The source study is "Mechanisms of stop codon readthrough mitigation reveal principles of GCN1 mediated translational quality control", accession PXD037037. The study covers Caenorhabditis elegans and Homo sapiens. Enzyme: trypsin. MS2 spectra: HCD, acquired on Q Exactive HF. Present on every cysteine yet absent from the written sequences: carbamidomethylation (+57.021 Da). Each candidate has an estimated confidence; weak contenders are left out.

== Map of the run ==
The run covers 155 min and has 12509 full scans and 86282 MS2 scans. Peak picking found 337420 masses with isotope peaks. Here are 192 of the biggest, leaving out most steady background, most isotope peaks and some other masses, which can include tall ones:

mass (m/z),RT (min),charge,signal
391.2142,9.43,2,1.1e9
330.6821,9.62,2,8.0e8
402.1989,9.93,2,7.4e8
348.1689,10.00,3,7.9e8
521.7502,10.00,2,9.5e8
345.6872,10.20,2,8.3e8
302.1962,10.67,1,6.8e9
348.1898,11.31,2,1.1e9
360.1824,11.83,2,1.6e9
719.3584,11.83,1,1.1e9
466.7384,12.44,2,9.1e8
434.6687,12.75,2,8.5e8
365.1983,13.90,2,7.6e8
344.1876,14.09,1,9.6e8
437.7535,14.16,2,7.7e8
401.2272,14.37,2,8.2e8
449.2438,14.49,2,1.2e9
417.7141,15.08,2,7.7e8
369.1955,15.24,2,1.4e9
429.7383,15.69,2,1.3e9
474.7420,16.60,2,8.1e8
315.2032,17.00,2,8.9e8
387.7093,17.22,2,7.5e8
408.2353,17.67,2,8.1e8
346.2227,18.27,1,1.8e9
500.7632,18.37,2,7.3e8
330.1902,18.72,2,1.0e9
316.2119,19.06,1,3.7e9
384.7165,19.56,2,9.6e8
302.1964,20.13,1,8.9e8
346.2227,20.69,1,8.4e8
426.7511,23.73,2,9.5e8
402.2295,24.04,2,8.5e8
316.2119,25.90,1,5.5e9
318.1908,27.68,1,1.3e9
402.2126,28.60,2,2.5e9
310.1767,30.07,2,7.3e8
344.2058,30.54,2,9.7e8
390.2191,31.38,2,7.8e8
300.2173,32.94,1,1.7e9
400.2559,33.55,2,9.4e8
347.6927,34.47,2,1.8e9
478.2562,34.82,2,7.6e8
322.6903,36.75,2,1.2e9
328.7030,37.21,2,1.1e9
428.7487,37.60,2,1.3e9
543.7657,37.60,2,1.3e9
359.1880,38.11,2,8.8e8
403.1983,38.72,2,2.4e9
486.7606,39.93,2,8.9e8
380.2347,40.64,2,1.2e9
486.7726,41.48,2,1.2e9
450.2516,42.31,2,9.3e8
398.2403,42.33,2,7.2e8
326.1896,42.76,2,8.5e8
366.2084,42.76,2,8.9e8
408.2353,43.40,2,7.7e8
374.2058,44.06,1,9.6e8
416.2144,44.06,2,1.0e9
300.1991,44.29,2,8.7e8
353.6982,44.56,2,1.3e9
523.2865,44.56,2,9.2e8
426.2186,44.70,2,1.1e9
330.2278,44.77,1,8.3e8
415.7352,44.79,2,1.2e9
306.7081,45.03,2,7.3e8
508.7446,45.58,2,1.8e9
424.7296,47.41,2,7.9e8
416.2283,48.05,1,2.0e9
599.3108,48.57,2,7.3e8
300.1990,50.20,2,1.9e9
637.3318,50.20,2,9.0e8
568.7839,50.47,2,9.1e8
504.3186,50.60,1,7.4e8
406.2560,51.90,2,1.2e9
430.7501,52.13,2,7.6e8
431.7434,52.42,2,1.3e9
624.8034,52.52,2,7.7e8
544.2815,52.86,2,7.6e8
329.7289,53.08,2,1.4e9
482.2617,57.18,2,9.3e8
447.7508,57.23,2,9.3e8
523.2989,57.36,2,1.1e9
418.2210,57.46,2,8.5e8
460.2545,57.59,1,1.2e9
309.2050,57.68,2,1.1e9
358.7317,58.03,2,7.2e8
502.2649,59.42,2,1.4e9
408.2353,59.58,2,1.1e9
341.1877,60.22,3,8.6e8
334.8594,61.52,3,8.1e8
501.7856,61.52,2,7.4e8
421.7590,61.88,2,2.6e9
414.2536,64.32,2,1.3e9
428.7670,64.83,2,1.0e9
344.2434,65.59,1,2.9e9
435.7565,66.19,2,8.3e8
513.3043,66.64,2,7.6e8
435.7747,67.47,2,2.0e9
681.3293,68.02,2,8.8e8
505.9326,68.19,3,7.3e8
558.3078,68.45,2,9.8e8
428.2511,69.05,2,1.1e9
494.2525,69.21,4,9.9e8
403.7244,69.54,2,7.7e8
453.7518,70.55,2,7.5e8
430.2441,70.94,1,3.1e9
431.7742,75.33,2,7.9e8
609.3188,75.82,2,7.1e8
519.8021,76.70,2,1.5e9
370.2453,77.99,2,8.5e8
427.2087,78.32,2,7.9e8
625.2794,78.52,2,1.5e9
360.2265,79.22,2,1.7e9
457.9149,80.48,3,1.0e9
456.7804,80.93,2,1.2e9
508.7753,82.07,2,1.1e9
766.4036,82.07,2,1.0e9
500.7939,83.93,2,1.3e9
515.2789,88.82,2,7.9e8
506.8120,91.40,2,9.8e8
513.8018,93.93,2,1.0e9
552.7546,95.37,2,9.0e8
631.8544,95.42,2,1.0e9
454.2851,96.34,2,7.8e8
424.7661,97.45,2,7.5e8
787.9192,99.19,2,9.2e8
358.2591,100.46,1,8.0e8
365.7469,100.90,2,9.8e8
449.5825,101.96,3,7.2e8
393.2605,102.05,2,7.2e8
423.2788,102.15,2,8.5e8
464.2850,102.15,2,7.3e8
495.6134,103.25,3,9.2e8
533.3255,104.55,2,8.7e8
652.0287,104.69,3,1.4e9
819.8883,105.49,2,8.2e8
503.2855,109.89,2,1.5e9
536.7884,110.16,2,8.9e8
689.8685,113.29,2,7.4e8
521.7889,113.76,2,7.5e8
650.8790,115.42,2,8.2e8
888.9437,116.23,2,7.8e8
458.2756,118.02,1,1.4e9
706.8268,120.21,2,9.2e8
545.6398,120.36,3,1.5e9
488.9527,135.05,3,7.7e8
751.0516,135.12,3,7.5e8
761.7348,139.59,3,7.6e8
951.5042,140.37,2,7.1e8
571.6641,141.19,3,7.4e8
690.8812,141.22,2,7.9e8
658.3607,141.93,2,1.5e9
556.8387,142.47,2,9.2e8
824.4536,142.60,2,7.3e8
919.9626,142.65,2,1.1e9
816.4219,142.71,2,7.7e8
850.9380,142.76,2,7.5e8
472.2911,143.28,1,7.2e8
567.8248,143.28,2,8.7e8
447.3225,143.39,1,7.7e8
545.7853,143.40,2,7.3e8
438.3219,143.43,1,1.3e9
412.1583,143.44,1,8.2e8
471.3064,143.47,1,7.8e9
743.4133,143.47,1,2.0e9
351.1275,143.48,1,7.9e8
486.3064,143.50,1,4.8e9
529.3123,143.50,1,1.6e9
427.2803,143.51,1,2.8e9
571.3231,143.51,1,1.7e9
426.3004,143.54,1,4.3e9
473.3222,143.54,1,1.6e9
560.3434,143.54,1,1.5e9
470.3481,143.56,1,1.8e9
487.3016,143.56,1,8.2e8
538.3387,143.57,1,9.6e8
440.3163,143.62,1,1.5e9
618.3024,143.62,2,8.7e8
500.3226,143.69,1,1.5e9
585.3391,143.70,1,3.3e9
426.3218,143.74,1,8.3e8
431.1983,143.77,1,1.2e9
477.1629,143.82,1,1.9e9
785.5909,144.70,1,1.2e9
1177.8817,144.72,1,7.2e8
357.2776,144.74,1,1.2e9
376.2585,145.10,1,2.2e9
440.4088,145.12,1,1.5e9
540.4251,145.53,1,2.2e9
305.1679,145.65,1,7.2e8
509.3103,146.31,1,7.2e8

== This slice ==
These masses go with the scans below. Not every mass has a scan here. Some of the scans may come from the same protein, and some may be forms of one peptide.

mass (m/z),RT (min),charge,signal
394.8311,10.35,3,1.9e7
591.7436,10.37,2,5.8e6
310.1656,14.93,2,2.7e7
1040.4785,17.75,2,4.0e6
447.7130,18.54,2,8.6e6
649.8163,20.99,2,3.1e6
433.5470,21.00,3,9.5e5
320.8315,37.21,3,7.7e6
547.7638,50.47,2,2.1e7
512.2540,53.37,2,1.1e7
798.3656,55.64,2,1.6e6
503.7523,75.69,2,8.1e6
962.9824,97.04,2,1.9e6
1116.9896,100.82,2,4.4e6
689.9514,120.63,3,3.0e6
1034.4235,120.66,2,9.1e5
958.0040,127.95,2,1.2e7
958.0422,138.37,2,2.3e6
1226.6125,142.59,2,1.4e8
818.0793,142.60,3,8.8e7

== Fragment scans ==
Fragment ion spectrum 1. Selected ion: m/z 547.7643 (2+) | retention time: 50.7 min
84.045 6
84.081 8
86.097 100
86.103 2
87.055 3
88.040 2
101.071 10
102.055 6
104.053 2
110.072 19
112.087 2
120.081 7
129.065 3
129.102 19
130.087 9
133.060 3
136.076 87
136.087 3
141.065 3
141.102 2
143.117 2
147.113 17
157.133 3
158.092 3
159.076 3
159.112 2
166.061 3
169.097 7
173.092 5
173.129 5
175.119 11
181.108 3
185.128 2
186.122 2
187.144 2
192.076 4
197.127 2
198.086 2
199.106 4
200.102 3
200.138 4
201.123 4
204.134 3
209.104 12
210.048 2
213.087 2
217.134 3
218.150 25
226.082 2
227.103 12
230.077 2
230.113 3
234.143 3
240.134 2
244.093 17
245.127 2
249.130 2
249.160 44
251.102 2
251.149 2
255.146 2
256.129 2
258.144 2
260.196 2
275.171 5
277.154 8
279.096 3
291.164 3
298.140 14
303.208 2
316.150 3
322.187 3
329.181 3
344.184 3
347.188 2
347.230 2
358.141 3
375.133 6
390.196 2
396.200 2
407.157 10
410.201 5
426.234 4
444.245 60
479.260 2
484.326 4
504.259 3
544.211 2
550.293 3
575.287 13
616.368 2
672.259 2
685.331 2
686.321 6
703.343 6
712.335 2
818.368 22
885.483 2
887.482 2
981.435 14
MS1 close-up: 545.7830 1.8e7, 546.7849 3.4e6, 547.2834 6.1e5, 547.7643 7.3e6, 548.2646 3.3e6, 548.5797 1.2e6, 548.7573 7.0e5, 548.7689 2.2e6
Ion assignments: y1 +K 147.113 | y2 +A 218.150 | y3 +E 347.188 | y4 +P 444.245 | y5 +M 575.287 | y6 +Q 703.343 | y7 +D 818.368 | y8 +Y 981.435 | b2 +IY 277.154 | y1-H2O 129.102 | y1-NH3 130.087 | y2-H2O 200.138 | y2-NH3 201.123 | y3-H2O 329.181 | y4-H2O 426.234 | y6-H2O 685.331 | y6-NH3 686.321 | a2 249.160 | internal-PE-CO 199.106 | internal-PE 227.103 | internal-DQ 244.093 | internal-YD-CO 251.102 | internal-YD 279.096 | internal-PEA 298.140 | internal-MPE 358.141 | internal-DQM 375.133 | internal-YDQ 407.157 | Imm-E-H2O 84.045 | Imm-K-NH3 84.081 | Imm-L/I 86.097 | Imm-D 88.040 | Imm-Q 101.071 | Imm-E 102.055 | Imm-M 104.053 | Imm-Y 136.076
Candidate: IYDQMPEAK
Confidence in the match: 99%

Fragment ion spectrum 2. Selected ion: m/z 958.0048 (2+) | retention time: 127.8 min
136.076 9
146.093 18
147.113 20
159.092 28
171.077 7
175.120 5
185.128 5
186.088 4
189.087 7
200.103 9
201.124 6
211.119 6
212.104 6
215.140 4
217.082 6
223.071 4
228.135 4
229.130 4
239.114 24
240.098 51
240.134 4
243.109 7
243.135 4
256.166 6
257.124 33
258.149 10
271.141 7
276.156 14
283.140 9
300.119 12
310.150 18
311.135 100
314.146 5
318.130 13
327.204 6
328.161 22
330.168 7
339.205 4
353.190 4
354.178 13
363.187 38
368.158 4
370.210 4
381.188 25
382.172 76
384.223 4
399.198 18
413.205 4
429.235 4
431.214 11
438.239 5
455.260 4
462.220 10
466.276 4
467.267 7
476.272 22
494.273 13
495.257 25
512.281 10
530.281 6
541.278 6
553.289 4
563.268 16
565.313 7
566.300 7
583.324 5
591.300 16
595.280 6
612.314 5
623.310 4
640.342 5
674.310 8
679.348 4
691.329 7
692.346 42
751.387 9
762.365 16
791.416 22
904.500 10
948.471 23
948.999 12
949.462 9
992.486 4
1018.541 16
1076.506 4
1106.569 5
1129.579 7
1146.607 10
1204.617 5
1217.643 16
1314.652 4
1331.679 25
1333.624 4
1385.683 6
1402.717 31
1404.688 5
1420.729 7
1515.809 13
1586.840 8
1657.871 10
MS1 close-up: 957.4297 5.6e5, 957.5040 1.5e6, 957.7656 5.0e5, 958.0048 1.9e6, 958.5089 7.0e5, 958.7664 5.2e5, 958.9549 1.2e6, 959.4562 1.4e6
Ion assignments: nothing assigned
Candidate: no confident match
Several fragments fit a peptide of similar m/z: TSELVYNQESEWAEQQWAQTGEEK, charge 3, m/z 957.43; its peaks: y1 147.113 | b2 189.087 | y2 276.156 | b3 318.130 | b4 431.214 | y4 462.220 | b5 530.281 | y5 563.268 | y6 691.329 | y7 762.365 | y9 1076.506

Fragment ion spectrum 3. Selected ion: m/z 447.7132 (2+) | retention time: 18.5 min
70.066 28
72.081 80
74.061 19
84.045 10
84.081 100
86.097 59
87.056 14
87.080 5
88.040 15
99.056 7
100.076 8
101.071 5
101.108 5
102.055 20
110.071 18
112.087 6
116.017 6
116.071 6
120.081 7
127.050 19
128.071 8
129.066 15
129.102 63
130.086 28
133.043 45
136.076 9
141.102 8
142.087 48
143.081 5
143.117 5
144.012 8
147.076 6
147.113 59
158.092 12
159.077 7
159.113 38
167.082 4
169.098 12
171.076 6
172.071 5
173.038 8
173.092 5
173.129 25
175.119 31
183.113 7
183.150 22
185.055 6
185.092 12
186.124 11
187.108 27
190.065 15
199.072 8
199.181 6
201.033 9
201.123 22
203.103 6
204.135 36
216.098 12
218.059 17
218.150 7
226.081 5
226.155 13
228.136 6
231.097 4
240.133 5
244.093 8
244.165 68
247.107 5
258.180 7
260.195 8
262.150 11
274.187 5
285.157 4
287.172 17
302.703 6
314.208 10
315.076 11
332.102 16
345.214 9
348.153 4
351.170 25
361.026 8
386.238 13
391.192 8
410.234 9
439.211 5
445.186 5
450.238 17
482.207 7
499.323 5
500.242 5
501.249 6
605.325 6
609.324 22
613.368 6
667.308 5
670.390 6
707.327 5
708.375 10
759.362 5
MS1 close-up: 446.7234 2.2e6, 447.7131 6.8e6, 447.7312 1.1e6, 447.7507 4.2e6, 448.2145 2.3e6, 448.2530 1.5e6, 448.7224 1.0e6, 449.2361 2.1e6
Ion assignments: y1 +K 147.113 | y2 +G 204.135 | y3 +M[+15.9949] 351.170 | y4 +V 450.238 | b2 +CG 218.059 | b3 +N 332.102 | b4 +L 445.186 | y1-H2O 129.102 | y1-NH3 130.086 | y2-H2O 186.124 | y2-NH3 187.108 | y3-CH4SO 287.172 | y4-CH4SO 386.238 | y5-CH4SO 499.323 | y6-CH4SO 613.368 | y7-CH4SO 670.390 | b3-NH3 315.076 | a1 133.043 | a2 190.065 | internal-GNL 285.157 | Imm-V 72.081 | Imm-K-NH3 84.081 | Imm-L/I 86.097 | Imm-N 87.056 | Imm-K 101.108
Candidate: CGNLVM[+15.9949]GK
Confidence in the match: 99%

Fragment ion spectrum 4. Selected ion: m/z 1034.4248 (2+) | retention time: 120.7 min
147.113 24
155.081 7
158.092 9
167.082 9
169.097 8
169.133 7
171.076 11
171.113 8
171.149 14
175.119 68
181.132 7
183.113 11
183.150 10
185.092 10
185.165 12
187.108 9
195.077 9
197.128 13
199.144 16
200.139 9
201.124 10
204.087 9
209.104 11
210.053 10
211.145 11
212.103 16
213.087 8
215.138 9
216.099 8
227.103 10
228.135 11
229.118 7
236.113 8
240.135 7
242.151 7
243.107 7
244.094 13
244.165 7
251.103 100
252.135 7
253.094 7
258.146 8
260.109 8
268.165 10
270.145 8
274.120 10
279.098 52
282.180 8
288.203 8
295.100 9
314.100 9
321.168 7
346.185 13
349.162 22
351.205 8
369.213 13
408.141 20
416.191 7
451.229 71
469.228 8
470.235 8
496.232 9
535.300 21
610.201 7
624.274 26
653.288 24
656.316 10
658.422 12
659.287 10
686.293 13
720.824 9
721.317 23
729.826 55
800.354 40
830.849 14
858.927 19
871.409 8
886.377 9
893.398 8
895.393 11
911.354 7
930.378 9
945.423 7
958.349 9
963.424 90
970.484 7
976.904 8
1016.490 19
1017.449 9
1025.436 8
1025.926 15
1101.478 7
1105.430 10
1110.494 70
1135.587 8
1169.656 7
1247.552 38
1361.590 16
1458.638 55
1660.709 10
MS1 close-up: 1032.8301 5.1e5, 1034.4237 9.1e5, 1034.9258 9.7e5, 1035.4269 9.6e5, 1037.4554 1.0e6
Ion assignments: y1 +R 175.119 | y3 +FE 451.229 | y5 +SD 653.288 | y6 +F 800.354 | y7 +Y 963.424 | y8 +F 1110.494 | y9 +H 1247.552 | y9^2 624.274 | y10 +N 1361.590 | y11 +P 1458.638 | y11^2 729.826 | y13 +SD 1660.709 | y13^2 830.849 | y15^2 +YE 976.904 | b2 +DY 279.098 | b3 +E 408.141 | b5 +SD 610.201 | b8 +PNH 958.349 | b9 +F 1105.430 | y1-NH3 158.092 | y7-H2O 945.423 | y11-H2O^2 720.824 | y11-NH3^2 721.317 | y14-H2O^2 886.377 | a2 251.103 | precursor-NH3^2 1025.926 | internal-DP-CO 185.092 | internal-PN 212.103 | internal-DP 213.087 | internal-PNH 349.162 | internal-PNHF 496.232
Candidate: DYESDPNHFYFSDFER
Confidence in the match: 99%

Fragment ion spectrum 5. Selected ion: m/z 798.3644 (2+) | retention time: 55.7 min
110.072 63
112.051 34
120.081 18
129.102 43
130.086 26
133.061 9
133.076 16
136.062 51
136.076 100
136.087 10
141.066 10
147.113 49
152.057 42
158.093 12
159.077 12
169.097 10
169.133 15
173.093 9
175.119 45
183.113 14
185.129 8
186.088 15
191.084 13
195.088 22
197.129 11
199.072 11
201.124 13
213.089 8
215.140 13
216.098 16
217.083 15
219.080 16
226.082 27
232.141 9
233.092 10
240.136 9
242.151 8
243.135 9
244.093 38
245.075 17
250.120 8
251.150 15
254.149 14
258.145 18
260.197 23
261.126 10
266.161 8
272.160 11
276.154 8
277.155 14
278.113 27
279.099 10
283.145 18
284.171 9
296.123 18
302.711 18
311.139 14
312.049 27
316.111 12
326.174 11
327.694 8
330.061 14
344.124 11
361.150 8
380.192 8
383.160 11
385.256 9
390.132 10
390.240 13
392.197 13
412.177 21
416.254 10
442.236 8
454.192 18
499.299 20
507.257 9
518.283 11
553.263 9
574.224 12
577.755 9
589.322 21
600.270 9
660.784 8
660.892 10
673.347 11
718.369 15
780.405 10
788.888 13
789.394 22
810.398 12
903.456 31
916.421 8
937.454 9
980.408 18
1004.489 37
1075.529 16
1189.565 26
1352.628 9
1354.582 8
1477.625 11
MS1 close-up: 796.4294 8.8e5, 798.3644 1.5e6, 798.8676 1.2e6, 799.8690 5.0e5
Ion assignments: y1 +K 147.113 | y2 +L 260.197 | y4 +EE 518.283 | y5 +A 589.322 | y6 +E 718.369 | y7 +A 789.394 | y8 +N 903.456 | y9 +T 1004.489 | y10 +A 1075.529 | y11 +N 1189.565 | y12 +Y 1352.628 | b2 +EN 244.093 | y1-H2O 129.102 | y1-NH3 130.086 | b2-H2O 226.082 | b3-NH3 390.132 | b5-H2O 574.224 | a2 216.098 | Imm-Y 136.076
Candidate: ENYNATNAEAEELK
Confidence in the match: 99%

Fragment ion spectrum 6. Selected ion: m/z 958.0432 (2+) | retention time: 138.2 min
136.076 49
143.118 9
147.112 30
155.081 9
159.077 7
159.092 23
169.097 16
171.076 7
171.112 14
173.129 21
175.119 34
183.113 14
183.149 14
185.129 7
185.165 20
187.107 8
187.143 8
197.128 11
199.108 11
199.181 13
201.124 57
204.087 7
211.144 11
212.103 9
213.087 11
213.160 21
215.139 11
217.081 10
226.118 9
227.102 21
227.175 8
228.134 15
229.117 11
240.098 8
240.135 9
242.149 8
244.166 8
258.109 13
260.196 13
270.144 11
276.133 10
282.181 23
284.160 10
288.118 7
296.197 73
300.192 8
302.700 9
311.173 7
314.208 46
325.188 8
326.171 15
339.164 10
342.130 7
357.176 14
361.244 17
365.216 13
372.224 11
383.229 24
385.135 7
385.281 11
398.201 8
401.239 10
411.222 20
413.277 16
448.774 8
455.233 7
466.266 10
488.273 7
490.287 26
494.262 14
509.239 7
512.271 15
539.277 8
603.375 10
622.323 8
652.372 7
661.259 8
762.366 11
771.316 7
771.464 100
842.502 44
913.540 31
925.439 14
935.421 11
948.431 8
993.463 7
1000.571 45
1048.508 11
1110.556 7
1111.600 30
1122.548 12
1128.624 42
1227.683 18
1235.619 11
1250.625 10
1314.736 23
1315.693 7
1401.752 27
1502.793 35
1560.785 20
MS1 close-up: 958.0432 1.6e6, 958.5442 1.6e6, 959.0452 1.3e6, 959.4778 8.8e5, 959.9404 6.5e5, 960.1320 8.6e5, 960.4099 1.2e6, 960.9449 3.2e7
Ion assignments: y1 +K 147.112 | y2 +L 260.196 | y3 +T 361.244 | y4 +E 490.287 | y5 +I 603.375 | y7 +PA 771.464 | y8 +A 842.502 | y9 +A 913.540 | y10 +S 1000.571 | y11 +Q 1128.624 | y12 +V 1227.683 | y13 +S 1314.736 | y14 +S 1401.752 | y15 +T 1502.793 | b2 +LS 201.124 | b3 +I 314.208 | b4 +V 413.277 | y11-NH3 1111.600 | b2-H2O 183.113 | b3-H2O 296.197 | a2 173.129 | a4 385.281 | internal-SA 159.077 | internal-AP 169.097 | internal-AI 185.129 | internal-IV-CO 185.165 | internal-SV 187.107 | internal-TL-CO 187.143 | internal-TL-H2O 197.128 | internal-IV 213.160 | internal-TL 215.139 | internal-VQ 228.134 | internal-AAP 240.135 | internal-PAI 282.181 | internal-SIV 300.192 | internal-AAPA 311.173 | internal-SIVT 401.239 | internal-PAIE 411.222 | internal-PAIET 512.271
Candidate: LSIVTSSVQSAAPAIETLK
Confidence in the match: 99%

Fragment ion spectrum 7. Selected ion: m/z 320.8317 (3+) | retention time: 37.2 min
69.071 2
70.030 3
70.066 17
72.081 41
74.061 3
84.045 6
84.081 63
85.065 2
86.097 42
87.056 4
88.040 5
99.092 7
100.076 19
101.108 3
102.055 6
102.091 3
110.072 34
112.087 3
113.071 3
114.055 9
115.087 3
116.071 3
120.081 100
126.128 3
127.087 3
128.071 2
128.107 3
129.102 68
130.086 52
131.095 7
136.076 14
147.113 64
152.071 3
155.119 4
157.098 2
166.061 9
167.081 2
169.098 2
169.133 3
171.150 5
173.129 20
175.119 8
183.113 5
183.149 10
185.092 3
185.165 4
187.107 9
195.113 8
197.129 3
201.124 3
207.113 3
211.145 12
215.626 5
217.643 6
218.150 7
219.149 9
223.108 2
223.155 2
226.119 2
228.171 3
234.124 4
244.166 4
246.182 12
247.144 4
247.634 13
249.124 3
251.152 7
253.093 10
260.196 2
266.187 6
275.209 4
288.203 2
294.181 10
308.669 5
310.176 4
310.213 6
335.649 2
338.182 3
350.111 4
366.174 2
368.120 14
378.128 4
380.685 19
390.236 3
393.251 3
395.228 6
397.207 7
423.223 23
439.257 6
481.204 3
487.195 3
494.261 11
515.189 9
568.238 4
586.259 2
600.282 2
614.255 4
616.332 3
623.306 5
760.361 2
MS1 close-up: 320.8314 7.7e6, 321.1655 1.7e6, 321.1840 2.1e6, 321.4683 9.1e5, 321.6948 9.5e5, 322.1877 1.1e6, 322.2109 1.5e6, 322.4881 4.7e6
Ion assignments: y1 +K 147.113 | y1^2 74.061 | y2 +V 246.182 | y3 +F 393.251 | y3^2 197.129 | y5 +DD 623.306 | y6 +H 760.361 | y6^2 380.685 | b2 +SI 201.124 | b3 +H 338.182 | b5 +DD 568.238 | y1-H2O 129.102 | y1-NH3 130.086 | y2-H2O 228.171 | b2-H2O 183.113 | a2 173.129 | internal-FV-CO 219.149 | internal-IH-CO 223.155 | internal-FV 247.144 | internal-IH 251.152 | internal-HD 253.093 | internal-HDD 368.120 | internal-DDF 378.128 | internal-IHDD 481.204 | internal-HDDF 515.189 | Imm-V 72.081 | Imm-K-NH3 84.081 | Imm-L/I 86.097 | Imm-D 88.040 | Imm-K 101.108 | Imm-H 110.072 | Imm-F 120.081
Candidate: SIHDDFVK
Confidence in the match: 98%

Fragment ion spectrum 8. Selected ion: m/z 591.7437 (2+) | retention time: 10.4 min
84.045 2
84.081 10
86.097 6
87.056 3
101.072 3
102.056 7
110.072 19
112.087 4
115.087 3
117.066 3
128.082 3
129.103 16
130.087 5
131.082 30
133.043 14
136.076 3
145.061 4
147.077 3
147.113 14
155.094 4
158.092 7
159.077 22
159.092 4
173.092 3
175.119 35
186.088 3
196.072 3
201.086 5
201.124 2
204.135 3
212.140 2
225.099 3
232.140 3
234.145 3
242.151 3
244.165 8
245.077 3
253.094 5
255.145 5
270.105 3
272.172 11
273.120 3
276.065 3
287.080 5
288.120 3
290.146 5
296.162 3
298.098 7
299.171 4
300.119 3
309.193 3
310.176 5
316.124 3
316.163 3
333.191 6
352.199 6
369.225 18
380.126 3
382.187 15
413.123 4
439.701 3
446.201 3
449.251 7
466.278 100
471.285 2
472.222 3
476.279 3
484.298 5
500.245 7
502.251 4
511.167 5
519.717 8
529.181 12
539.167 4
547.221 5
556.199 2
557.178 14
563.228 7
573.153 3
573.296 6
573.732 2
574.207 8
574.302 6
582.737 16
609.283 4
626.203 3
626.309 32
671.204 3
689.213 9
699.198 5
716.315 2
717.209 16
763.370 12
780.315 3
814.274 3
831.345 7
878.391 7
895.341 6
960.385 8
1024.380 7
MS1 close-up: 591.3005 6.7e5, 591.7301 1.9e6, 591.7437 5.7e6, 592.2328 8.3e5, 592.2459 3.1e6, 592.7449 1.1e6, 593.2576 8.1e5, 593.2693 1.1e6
Ion assignments: y1 +R 175.119 | y2 +P 272.172 | y3 +P 369.225 | y4 +P 466.278 | y5 +C 626.309 | y6 +H 763.370 | y6^2 382.187 | y7 +D 878.391 | y7^2 439.701 | y8^2 +C 519.717 | y9^2 +S 563.228 | b2 +GS 145.061 | b5 +CDH 557.178 | b6 +C 717.209 | y1-NH3 158.092 | y2-NH3 255.145 | y3-NH3 352.199 | y4-NH3 449.251 | y5-NH3 609.283 | b3-H2O 287.080 | b5-H2O 539.167 | b6-H2O 699.198 | a2 117.066 | a5 529.181 | a6 689.213 | precursor-H2O^2 582.737 | internal-DH-CO 225.099 | internal-DH 253.094 | internal-HC-CO 270.105 | internal-CD 276.065 | internal-HC 298.098 | internal-CDH 413.123 | internal-CDHC 573.153 | Imm-H 110.072 | Imm-R-NH3 112.087 | Imm-C(cam) 133.043
Candidate: GSCDHCPPPR
Confidence in the match: 99%

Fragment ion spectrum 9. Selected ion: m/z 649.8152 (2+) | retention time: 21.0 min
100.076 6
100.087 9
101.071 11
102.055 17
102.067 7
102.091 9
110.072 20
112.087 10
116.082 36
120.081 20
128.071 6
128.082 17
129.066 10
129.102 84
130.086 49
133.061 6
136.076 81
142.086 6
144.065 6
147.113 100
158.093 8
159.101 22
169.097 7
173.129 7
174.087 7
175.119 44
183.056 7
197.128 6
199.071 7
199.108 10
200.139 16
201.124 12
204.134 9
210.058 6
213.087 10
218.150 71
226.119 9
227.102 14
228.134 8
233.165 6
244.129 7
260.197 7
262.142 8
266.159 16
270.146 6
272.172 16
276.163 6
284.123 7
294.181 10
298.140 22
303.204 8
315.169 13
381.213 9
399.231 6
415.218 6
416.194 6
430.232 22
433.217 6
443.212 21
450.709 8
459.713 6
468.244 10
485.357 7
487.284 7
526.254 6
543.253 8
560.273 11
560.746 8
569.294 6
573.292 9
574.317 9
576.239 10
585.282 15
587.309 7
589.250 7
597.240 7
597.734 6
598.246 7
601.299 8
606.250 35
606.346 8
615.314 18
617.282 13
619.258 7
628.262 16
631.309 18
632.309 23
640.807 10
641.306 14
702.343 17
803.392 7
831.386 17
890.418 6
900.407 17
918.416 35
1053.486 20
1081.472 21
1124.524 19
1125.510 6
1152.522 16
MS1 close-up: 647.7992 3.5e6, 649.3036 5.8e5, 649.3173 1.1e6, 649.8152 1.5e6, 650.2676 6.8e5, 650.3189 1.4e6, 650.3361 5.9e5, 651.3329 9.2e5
Ion assignments: y1 +K 147.113 | y2 +A 218.150 | y3 +Y 381.213 | y4 +S 468.244 | y8 900.407 | b3 +RLE 399.231 | b5 +SS 573.292 | b6 +E 702.343 | b7 +E 831.386 | b7^2 416.194 | b8 +S 918.416 | b8^2 459.713 | b9 +Y 1081.472 | b10 +A 1152.522 | y1-H2O 129.102 | y1-NH3 130.086 | y2-H2O 200.139 | y2-NH3 201.124 | y10-H2O 1124.524 | y10-NH3 1125.510 | a7 803.392 | a8 890.418 | a9 1053.486 | precursor-H2O^2 640.807 | precursor-NH3^2 641.306 | Imm-E 102.055 | Imm-R-NH3 112.087 | Imm-Y 136.076
Candidate: RLESSEESYAK
Confidence in the match: 99%

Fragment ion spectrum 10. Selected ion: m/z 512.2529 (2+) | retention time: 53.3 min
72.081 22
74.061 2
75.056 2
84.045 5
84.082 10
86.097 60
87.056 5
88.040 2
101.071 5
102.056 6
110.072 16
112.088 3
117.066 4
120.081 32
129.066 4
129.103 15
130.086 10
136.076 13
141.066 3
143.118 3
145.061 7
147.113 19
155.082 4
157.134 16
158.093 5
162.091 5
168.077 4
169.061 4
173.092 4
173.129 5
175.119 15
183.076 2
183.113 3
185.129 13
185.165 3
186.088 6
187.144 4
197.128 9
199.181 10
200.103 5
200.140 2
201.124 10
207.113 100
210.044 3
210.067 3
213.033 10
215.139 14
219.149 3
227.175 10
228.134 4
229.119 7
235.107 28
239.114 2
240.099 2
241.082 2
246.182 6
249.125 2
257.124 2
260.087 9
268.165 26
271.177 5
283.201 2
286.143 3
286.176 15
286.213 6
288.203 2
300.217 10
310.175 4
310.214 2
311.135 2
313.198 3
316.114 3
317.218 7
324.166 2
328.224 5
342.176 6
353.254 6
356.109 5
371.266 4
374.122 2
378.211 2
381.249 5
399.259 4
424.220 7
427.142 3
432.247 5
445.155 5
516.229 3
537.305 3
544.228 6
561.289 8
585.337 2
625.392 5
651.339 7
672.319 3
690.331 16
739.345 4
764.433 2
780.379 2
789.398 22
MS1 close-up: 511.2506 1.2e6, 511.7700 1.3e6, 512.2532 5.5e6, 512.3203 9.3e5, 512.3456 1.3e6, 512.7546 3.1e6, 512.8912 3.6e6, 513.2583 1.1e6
Ion assignments: y1 +K 147.113 | y2 +V 246.182 | y3 +A 317.218 | y4 +D 432.247 | y5 +E 561.289 | y6 +E 690.331 | y7 +V 789.398 | b2 +SF 235.107 | y1-H2O 129.103 | y1-NH3 130.086 | y6-H2O 672.319 | a2 207.113 | internal-EDA 316.114 | internal-EED-H2O 356.109 | internal-EED 374.122 | internal-EEDA 445.155 | Imm-V 72.081 | Imm-E-H2O 84.045 | Imm-K-NH3 84.082 | Imm-D 88.040 | Imm-E 102.056 | Imm-F 120.081
Candidate: SFVEEDAVK
Confidence in the match: 99%

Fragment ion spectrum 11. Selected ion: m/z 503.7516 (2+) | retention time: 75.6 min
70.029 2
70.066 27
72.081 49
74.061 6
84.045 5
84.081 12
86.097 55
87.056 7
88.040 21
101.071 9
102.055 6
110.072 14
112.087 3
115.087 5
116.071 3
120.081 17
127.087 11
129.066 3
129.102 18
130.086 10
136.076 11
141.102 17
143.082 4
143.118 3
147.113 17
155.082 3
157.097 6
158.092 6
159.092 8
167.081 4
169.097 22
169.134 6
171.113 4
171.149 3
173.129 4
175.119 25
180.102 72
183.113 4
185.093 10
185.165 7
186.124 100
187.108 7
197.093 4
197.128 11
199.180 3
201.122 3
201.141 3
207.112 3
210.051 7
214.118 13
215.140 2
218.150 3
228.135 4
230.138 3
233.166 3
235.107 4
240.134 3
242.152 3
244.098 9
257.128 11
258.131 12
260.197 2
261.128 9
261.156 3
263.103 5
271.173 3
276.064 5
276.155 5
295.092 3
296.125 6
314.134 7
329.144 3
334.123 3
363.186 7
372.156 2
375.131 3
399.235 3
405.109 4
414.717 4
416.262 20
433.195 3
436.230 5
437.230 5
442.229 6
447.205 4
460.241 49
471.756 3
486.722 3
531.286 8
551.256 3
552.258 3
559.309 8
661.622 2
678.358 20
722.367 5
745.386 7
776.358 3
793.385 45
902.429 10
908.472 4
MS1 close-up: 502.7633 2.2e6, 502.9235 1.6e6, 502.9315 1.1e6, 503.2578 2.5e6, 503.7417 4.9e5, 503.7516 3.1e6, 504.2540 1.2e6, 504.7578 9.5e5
Ion assignments: y1 +R 175.119 | y3 +QL 416.262 | y4 +D 531.286 | y5 +F 678.358 | y6 +D 793.385 | b2 +NV 214.118 | b3 +D 329.144 | y1-NH3 158.092 | y3-NH3 399.235 | y6-NH3 776.358 | b2-NH3 197.093 | a1 87.056 | a2 186.124 | Imm-V 72.081 | Imm-Q-NH3 84.045 | Imm-L/I 86.097 | Imm-D 88.040 | Imm-Q 101.071 | Imm-R-NH3 112.087 | Imm-F 120.081
Candidate: NVDFDQLR
Confidence in the match: 99%

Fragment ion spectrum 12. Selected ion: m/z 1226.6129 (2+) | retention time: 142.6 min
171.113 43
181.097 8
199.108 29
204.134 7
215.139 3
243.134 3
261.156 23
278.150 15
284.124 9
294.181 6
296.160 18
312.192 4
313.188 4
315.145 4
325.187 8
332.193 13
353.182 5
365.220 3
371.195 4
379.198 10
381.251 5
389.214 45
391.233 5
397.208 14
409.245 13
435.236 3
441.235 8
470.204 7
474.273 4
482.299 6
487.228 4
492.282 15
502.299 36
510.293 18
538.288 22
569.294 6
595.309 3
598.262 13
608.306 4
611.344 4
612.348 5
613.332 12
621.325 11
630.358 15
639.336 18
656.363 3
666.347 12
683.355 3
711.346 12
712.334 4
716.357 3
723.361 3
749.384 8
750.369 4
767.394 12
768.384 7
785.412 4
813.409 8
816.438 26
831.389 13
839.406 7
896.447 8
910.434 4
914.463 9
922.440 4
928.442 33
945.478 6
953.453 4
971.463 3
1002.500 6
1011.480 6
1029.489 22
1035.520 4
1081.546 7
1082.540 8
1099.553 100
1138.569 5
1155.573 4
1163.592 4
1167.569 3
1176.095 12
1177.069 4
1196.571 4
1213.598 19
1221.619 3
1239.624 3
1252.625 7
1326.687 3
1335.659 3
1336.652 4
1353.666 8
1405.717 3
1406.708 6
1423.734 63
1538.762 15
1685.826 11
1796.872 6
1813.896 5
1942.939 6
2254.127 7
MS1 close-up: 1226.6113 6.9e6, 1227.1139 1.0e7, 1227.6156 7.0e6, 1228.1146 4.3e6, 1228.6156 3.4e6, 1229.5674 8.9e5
Ion assignments: y2 +GK 204.134 | y3 +G 261.156 | y4 +A 332.193 | y5 +G 389.214 | y6 +L 502.299 | y7 +Q 630.358 | y8 +W 816.438 | y9 +E 945.478 | y10 +G 1002.500 | y11 +P 1099.553 | y12 +N 1213.598 | y13 +L 1326.687 | y14 +P 1423.734 | y15 +D 1538.762 | y16 +F 1685.826 | y17 +Q 1813.896 | y18 +E 1942.939 | y21 +PTL 2254.127 | y22^2 +P 1176.095 | b2 +TP 199.108 | b3 +P 296.160 | b4 +T 397.208 | b5 +L 510.293 | b6 +E 639.336 | b7 +Q 767.394 | b8 +F 914.463 | b9 +D 1029.489 | b11 +PL 1239.624 | b12 +N 1353.666 | y7-NH3 613.332 | y11-H2O 1081.546 | y12-NH3 1196.571 | y14-H2O 1405.717 | y14-NH3 1406.708 | y17-NH3 1796.872 | y22-NH3^2 1167.569 | b2-H2O 181.097 | b3-H2O 278.150 | b4-H2O 379.198 | b5-H2O 492.282 | b6-H2O 621.325 | b7-H2O 749.384 | b7-NH3 750.369 | b8-H2O 896.447 | b9-H2O 1011.480 | b11-H2O 1221.619 | b12-H2O 1335.659 | b12-NH3 1336.652 | a2 171.113 | a5 482.299 | a6 611.344 | internal-TL 215.139 | internal-LE 243.134 | internal-PGE 284.124 | internal-PTL-H2O 294.181 | internal-PTL 312.192 | internal-WQ 315.145 | internal-PLN 325.187 | internal-LEQ-H2O 353.182 | internal-LEQ 371.195 | internal-PPTL 409.245 | internal-PTLE 441.235 | internal-PGEW 470.204 | internal-PPTLE 538.288 | internal-PTLEQ 569.294 | internal-PGEWQ 598.262 | internal-PLNPGE 608.306 | internal-PPTLEQ 666.347 | internal-PGEWQL 711.346 | internal-PTLEQF 716.357
Candidate: TPPTLEQFDPLNPGEWQLGAGGK
Confidence in the match: 99%

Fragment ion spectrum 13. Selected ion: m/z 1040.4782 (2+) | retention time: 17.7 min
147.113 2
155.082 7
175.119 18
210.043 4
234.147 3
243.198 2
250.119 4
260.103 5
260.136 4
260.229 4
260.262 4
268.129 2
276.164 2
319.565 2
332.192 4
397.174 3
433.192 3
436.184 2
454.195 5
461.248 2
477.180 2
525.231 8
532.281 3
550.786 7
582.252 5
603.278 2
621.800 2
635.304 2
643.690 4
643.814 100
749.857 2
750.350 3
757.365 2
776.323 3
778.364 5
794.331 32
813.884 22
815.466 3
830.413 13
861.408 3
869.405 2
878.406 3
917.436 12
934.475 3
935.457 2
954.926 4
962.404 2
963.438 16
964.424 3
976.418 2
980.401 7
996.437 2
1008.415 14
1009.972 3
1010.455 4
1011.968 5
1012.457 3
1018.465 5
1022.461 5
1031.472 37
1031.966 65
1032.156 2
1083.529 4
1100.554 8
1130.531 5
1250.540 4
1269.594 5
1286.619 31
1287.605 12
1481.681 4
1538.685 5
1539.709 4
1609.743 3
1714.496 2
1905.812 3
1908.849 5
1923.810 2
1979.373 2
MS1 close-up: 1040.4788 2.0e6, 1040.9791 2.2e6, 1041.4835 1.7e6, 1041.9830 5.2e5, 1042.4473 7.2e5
Ion assignments: y1 +R 175.119 | y2 +T 276.164 | y4 +GQ 461.248 | y5 +A 532.281 | y8 +P[+15.9949]GQ 830.413 | y11 +GGR 1100.554 | y11^2 550.786 | y13 +GE 1286.619 | y13^2 643.814 | y15^2 +PD 749.857 | y16^2 +G 778.364 | y17^2 +A 813.884 | y18^2 +E 878.406 | y20^2 +P[+15.9949]G 963.438 | y21^2 +P 1011.968 | b2 +GP 155.082 | b3 +P[+15.9949] 268.129 | b5 +GE 454.195 | b6 +A 525.231 | b7 +G 582.252 | b9 +PD 794.331 | b11 +GE 980.401 | b14 +GGR 1250.540 | y11-NH3 1083.529 | y13-NH3 1269.594 | y13-NH3^2 635.304 | y15-NH3 1481.681 | y16-NH3 1538.685 | y17-NH3 1609.743 | y18-H2O^2 869.405 | y20-NH3 1908.849 | y20-NH3^2 954.926 | b3-H2O 250.119 | b5-H2O 436.184 | b9-H2O 776.323 | precursor-H2O^2 1031.472 | precursor-NH3^2 1031.966 | internal-PP[+15.9949]GE 397.174
Candidate: GPP[+15.9949]GEAGPDGEGGRP[+15.9949]GQAGQTR
Confidence in the match: 75%

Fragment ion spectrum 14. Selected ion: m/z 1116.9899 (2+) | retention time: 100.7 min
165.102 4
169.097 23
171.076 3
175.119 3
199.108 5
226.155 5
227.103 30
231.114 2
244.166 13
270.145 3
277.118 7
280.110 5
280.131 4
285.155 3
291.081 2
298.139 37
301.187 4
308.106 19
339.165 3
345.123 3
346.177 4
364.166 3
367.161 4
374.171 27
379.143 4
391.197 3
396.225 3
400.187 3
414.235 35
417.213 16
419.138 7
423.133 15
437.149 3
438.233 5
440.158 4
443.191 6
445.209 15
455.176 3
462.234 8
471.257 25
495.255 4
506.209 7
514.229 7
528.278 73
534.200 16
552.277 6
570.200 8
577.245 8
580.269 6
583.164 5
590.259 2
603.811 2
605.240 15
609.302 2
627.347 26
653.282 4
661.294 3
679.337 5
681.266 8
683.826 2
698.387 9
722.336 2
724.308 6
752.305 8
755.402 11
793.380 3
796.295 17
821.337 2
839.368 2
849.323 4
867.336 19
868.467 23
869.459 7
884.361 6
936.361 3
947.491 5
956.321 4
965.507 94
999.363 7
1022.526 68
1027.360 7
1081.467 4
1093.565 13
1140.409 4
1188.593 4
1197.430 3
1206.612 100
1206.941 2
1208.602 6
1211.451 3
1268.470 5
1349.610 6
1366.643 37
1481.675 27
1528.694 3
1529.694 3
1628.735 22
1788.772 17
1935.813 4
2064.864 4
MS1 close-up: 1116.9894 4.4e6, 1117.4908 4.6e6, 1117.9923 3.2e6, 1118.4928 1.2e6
Ion assignments: y2 +PK 244.166 | y3 +G 301.187 | y4 +P[+15.9949] 414.235 | y5 +G 471.257 | y6 +G 528.278 | y7 +V 627.347 | y8 +A 698.387 | y9 +G 755.402 | y11 +PP[+15.9949] 965.507 | y12 +G 1022.526 | y13 +A 1093.565 | y14 +P[+15.9949] 1206.612 | y14^2 603.811 | y15 +C 1366.643 | y15^2 683.826 | y16 +D 1481.675 | y17 +F 1628.735 | y18 +C 1788.772 | y20 +EF 2064.864 | y21^2 +P 1081.467 | b2 +AP 169.097 | b3 +E 298.139 | b4 +F 445.209 | b5 +C 605.240 | b6 +F 752.305 | b7 +D 867.336 | b8 +C 1027.360 | b9 +P[+15.9949] 1140.409 | b10 +A 1211.451 | b11 +G 1268.470 | y2-H2O 226.155 | y4-H2O 396.225 | y15-NH3 1349.610 | b3-H2O 280.131 | b7-H2O 849.323 | a3 270.145 | a4 417.213 | a5 577.245 | a6 724.308 | internal-P[+15.9949]G 171.076 | internal-PE-CO 199.108 | internal-PE 227.103 | internal-EF 277.118 | internal-FC-CO 280.110 | internal-GAVG 285.155 | internal-FC 308.106 | internal-P[+15.9949]AGP 339.165 | internal-CP[+15.9949]A 345.123 | internal-PEF 374.171 | internal-EFC-H2O 419.138 | internal-CFD 423.133 | internal-EFC 437.149 | internal-PP[+15.9949]GAV 438.233 | internal-FCF 455.176 | internal-PP[+15.9949]GAVG 495.255 | internal-PEFC 534.200 | internal-FCFD 570.200 | internal-CFDC 583.164 | internal-PEFCF 681.266 | internal-PEFCFD 796.295
Candidate: APEFCFDCP[+15.9949]AGPP[+15.9949]GAVGGP[+15.9949]GPK
Confidence in the match: 75%

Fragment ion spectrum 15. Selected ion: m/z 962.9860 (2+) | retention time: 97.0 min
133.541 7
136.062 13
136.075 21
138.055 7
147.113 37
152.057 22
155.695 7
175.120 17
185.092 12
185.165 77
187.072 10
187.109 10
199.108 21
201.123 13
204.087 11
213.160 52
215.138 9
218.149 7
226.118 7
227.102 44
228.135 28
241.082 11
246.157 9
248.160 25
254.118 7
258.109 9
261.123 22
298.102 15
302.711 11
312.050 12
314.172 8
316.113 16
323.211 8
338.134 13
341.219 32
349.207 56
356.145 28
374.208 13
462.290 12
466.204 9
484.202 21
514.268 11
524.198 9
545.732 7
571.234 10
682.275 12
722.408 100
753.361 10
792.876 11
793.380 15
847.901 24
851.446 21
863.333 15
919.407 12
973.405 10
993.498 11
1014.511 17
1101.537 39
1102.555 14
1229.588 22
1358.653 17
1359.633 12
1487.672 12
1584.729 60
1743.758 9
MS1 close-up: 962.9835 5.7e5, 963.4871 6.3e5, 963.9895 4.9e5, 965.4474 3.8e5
Ion assignments: y1 +K 147.113 | y2 +T 248.160 | y3 +T 349.207 | y4 +I 462.290 | y6 +PY 722.408 | y7 +E 851.446 | y8 +Y 1014.511 | y9 +S 1101.537 | y11 +GA 1229.588 | y12 +E 1358.653 | y13 +E 1487.672 | y14 +P 1584.729 | y14^2 792.876 | b2 +IV 213.160 | b3 +Q 341.219 | y15-H2O^2 847.901 | b3-H2O 323.211 | a2 185.165 | internal-EG 187.072 | internal-PE-CO 199.108 | internal-IT 215.138 | internal-QP 226.118 | internal-PE 227.102 | internal-VQ 228.135 | internal-EGA 258.109 | internal-PY 261.123 | internal-EEG-H2O 298.102 | internal-EEG 316.113 | internal-PEE-H2O 338.134 | internal-PEE 356.145 | internal-PYI 374.208 | internal-QPEE 484.202 | internal-PEEGAS 571.234 | Imm-Y 136.075 | y14^2 13C 793.380
Candidate: IVQPEEGASYEPYITTK
Confidence in the match: 99%

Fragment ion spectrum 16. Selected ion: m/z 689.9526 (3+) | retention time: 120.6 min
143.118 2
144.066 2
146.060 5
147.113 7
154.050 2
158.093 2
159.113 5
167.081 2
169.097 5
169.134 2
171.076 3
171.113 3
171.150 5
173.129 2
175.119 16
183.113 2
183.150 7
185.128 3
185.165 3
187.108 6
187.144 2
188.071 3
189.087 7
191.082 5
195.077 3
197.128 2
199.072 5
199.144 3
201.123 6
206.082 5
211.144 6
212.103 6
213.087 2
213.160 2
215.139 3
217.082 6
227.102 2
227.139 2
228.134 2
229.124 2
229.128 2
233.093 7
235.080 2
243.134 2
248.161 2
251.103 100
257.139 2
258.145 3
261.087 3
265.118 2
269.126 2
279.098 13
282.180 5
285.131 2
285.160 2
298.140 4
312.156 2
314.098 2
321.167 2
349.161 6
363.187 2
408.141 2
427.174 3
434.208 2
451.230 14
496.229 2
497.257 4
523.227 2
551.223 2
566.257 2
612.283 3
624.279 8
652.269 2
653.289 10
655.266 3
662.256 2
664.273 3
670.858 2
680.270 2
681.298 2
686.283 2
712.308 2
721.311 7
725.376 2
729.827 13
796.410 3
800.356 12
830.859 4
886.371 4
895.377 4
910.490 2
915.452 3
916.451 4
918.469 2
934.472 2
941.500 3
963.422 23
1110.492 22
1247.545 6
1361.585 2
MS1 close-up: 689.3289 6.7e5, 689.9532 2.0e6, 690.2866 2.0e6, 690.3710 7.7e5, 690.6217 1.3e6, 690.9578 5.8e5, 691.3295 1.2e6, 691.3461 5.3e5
Same neutral mass as scan 4, in a different charge state and at about the same time. Recurring here: scan 4's y6, y7, y8, y9, y9^2, y10, y11^2 and y13^2.
Ion assignments: y1 +R 175.119 | y3 +FE 451.230 | y4 +D 566.257 | y5 +S 653.289 | y6 +F 800.356 | y7 +Y 963.422 | y8 +F 1110.492 | y9 +H 1247.545 | y9^2 624.279 | y10 +N 1361.585 | y10^2 681.298 | y11^2 +P 729.827 | y13^2 +SD 830.859 | y14^2 +E 895.377 | b2 +DY 279.098 | b3 +E 408.141 | y1-NH3 158.093 | y3-NH3 434.208 | y11-NH3^2 721.311 | y14-H2O^2 886.371 | b2-H2O 261.087 | a2 251.103 | internal-ES-CO 189.087 | internal-ES-H2O 199.072 | internal-PN 212.103 | internal-DP 213.087 | internal-ES 217.082 | internal-PNH 349.161 | internal-PNHF 496.229
Candidate: DYESDPNHFYFSDFER
Confidence in the match: 99%

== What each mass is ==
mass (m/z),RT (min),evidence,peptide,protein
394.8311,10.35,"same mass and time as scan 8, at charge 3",GSCDHCPPPR,col-179
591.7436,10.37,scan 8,GSCDHCPPPR,col-179
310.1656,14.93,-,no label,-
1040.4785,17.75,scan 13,GPP[+15.9949]GEAGPDGEGGRP[+15.9949]GQAGQTR (uncertain),"col-179, if the peptide is right"
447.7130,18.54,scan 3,CGNLVM[+15.9949]GK,kdp-1
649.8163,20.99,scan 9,RLESSEESYAK,smc-4
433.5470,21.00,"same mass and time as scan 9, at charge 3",RLESSEESYAK,smc-4
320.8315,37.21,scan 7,SIHDDFVK,alh-3
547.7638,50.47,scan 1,IYDQMPEAK,nduf-7
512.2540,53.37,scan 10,SFVEEDAVK,mrpl-54
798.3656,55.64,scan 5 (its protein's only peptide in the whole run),ENYNATNAEAEELK,Rho GTPase-activating protein 26 (H2KZV6) (rests on one peptide)
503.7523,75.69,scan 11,NVDFDQLR,famk-1
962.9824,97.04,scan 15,IVQPEEGASYEPYITTK,alh-3
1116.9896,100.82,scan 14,APEFCFDCP[+15.9949]AGPP[+15.9949]GAVGGP[+15.9949]GPK (uncertain),"col-179, if the peptide is right"
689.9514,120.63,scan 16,DYESDPNHFYFSDFER,famk-1
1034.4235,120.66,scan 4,DYESDPNHFYFSDFER,famk-1
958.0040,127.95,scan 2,no label,-
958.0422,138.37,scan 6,LSIVTSSVQSAAPAIETLK,smc-4
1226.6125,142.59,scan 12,TPPTLEQFDPLNPGEWQLGAGGK,kdp-1
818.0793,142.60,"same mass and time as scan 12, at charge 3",TPPTLEQFDPLNPGEWQLGAGGK,kdp-1

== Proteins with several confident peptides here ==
- Scans 3 and 12: 2 peptides of KASH (Klarsicht/ANC-1/Syne Homology) Domain Protein (kdp-1, Q95PZ1). These scans cover residues 31-53 and 64-71 of its 145 residues.
- Scans 4, 11 and 16: 2 peptides of Extracellular serine/threonine protein kinase CeFam20 (famk-1, Q9XTW2). These scans cover residues 99-106 and 199-214 of its 512 residues.
- Scans 6 and 9: 2 peptides of Structural maintenance of chromosomes protein 4 (smc-4, Q20060). These scans cover residues 532-542 and 831-849 of its 1549 residues.
- Scans 7 and 15: 2 peptides of 10-formyltetrahydrofolate dehydrogenase (alh-3, G5ECV9). These scans cover residues 197-213 and 724-731 of its 908 residues.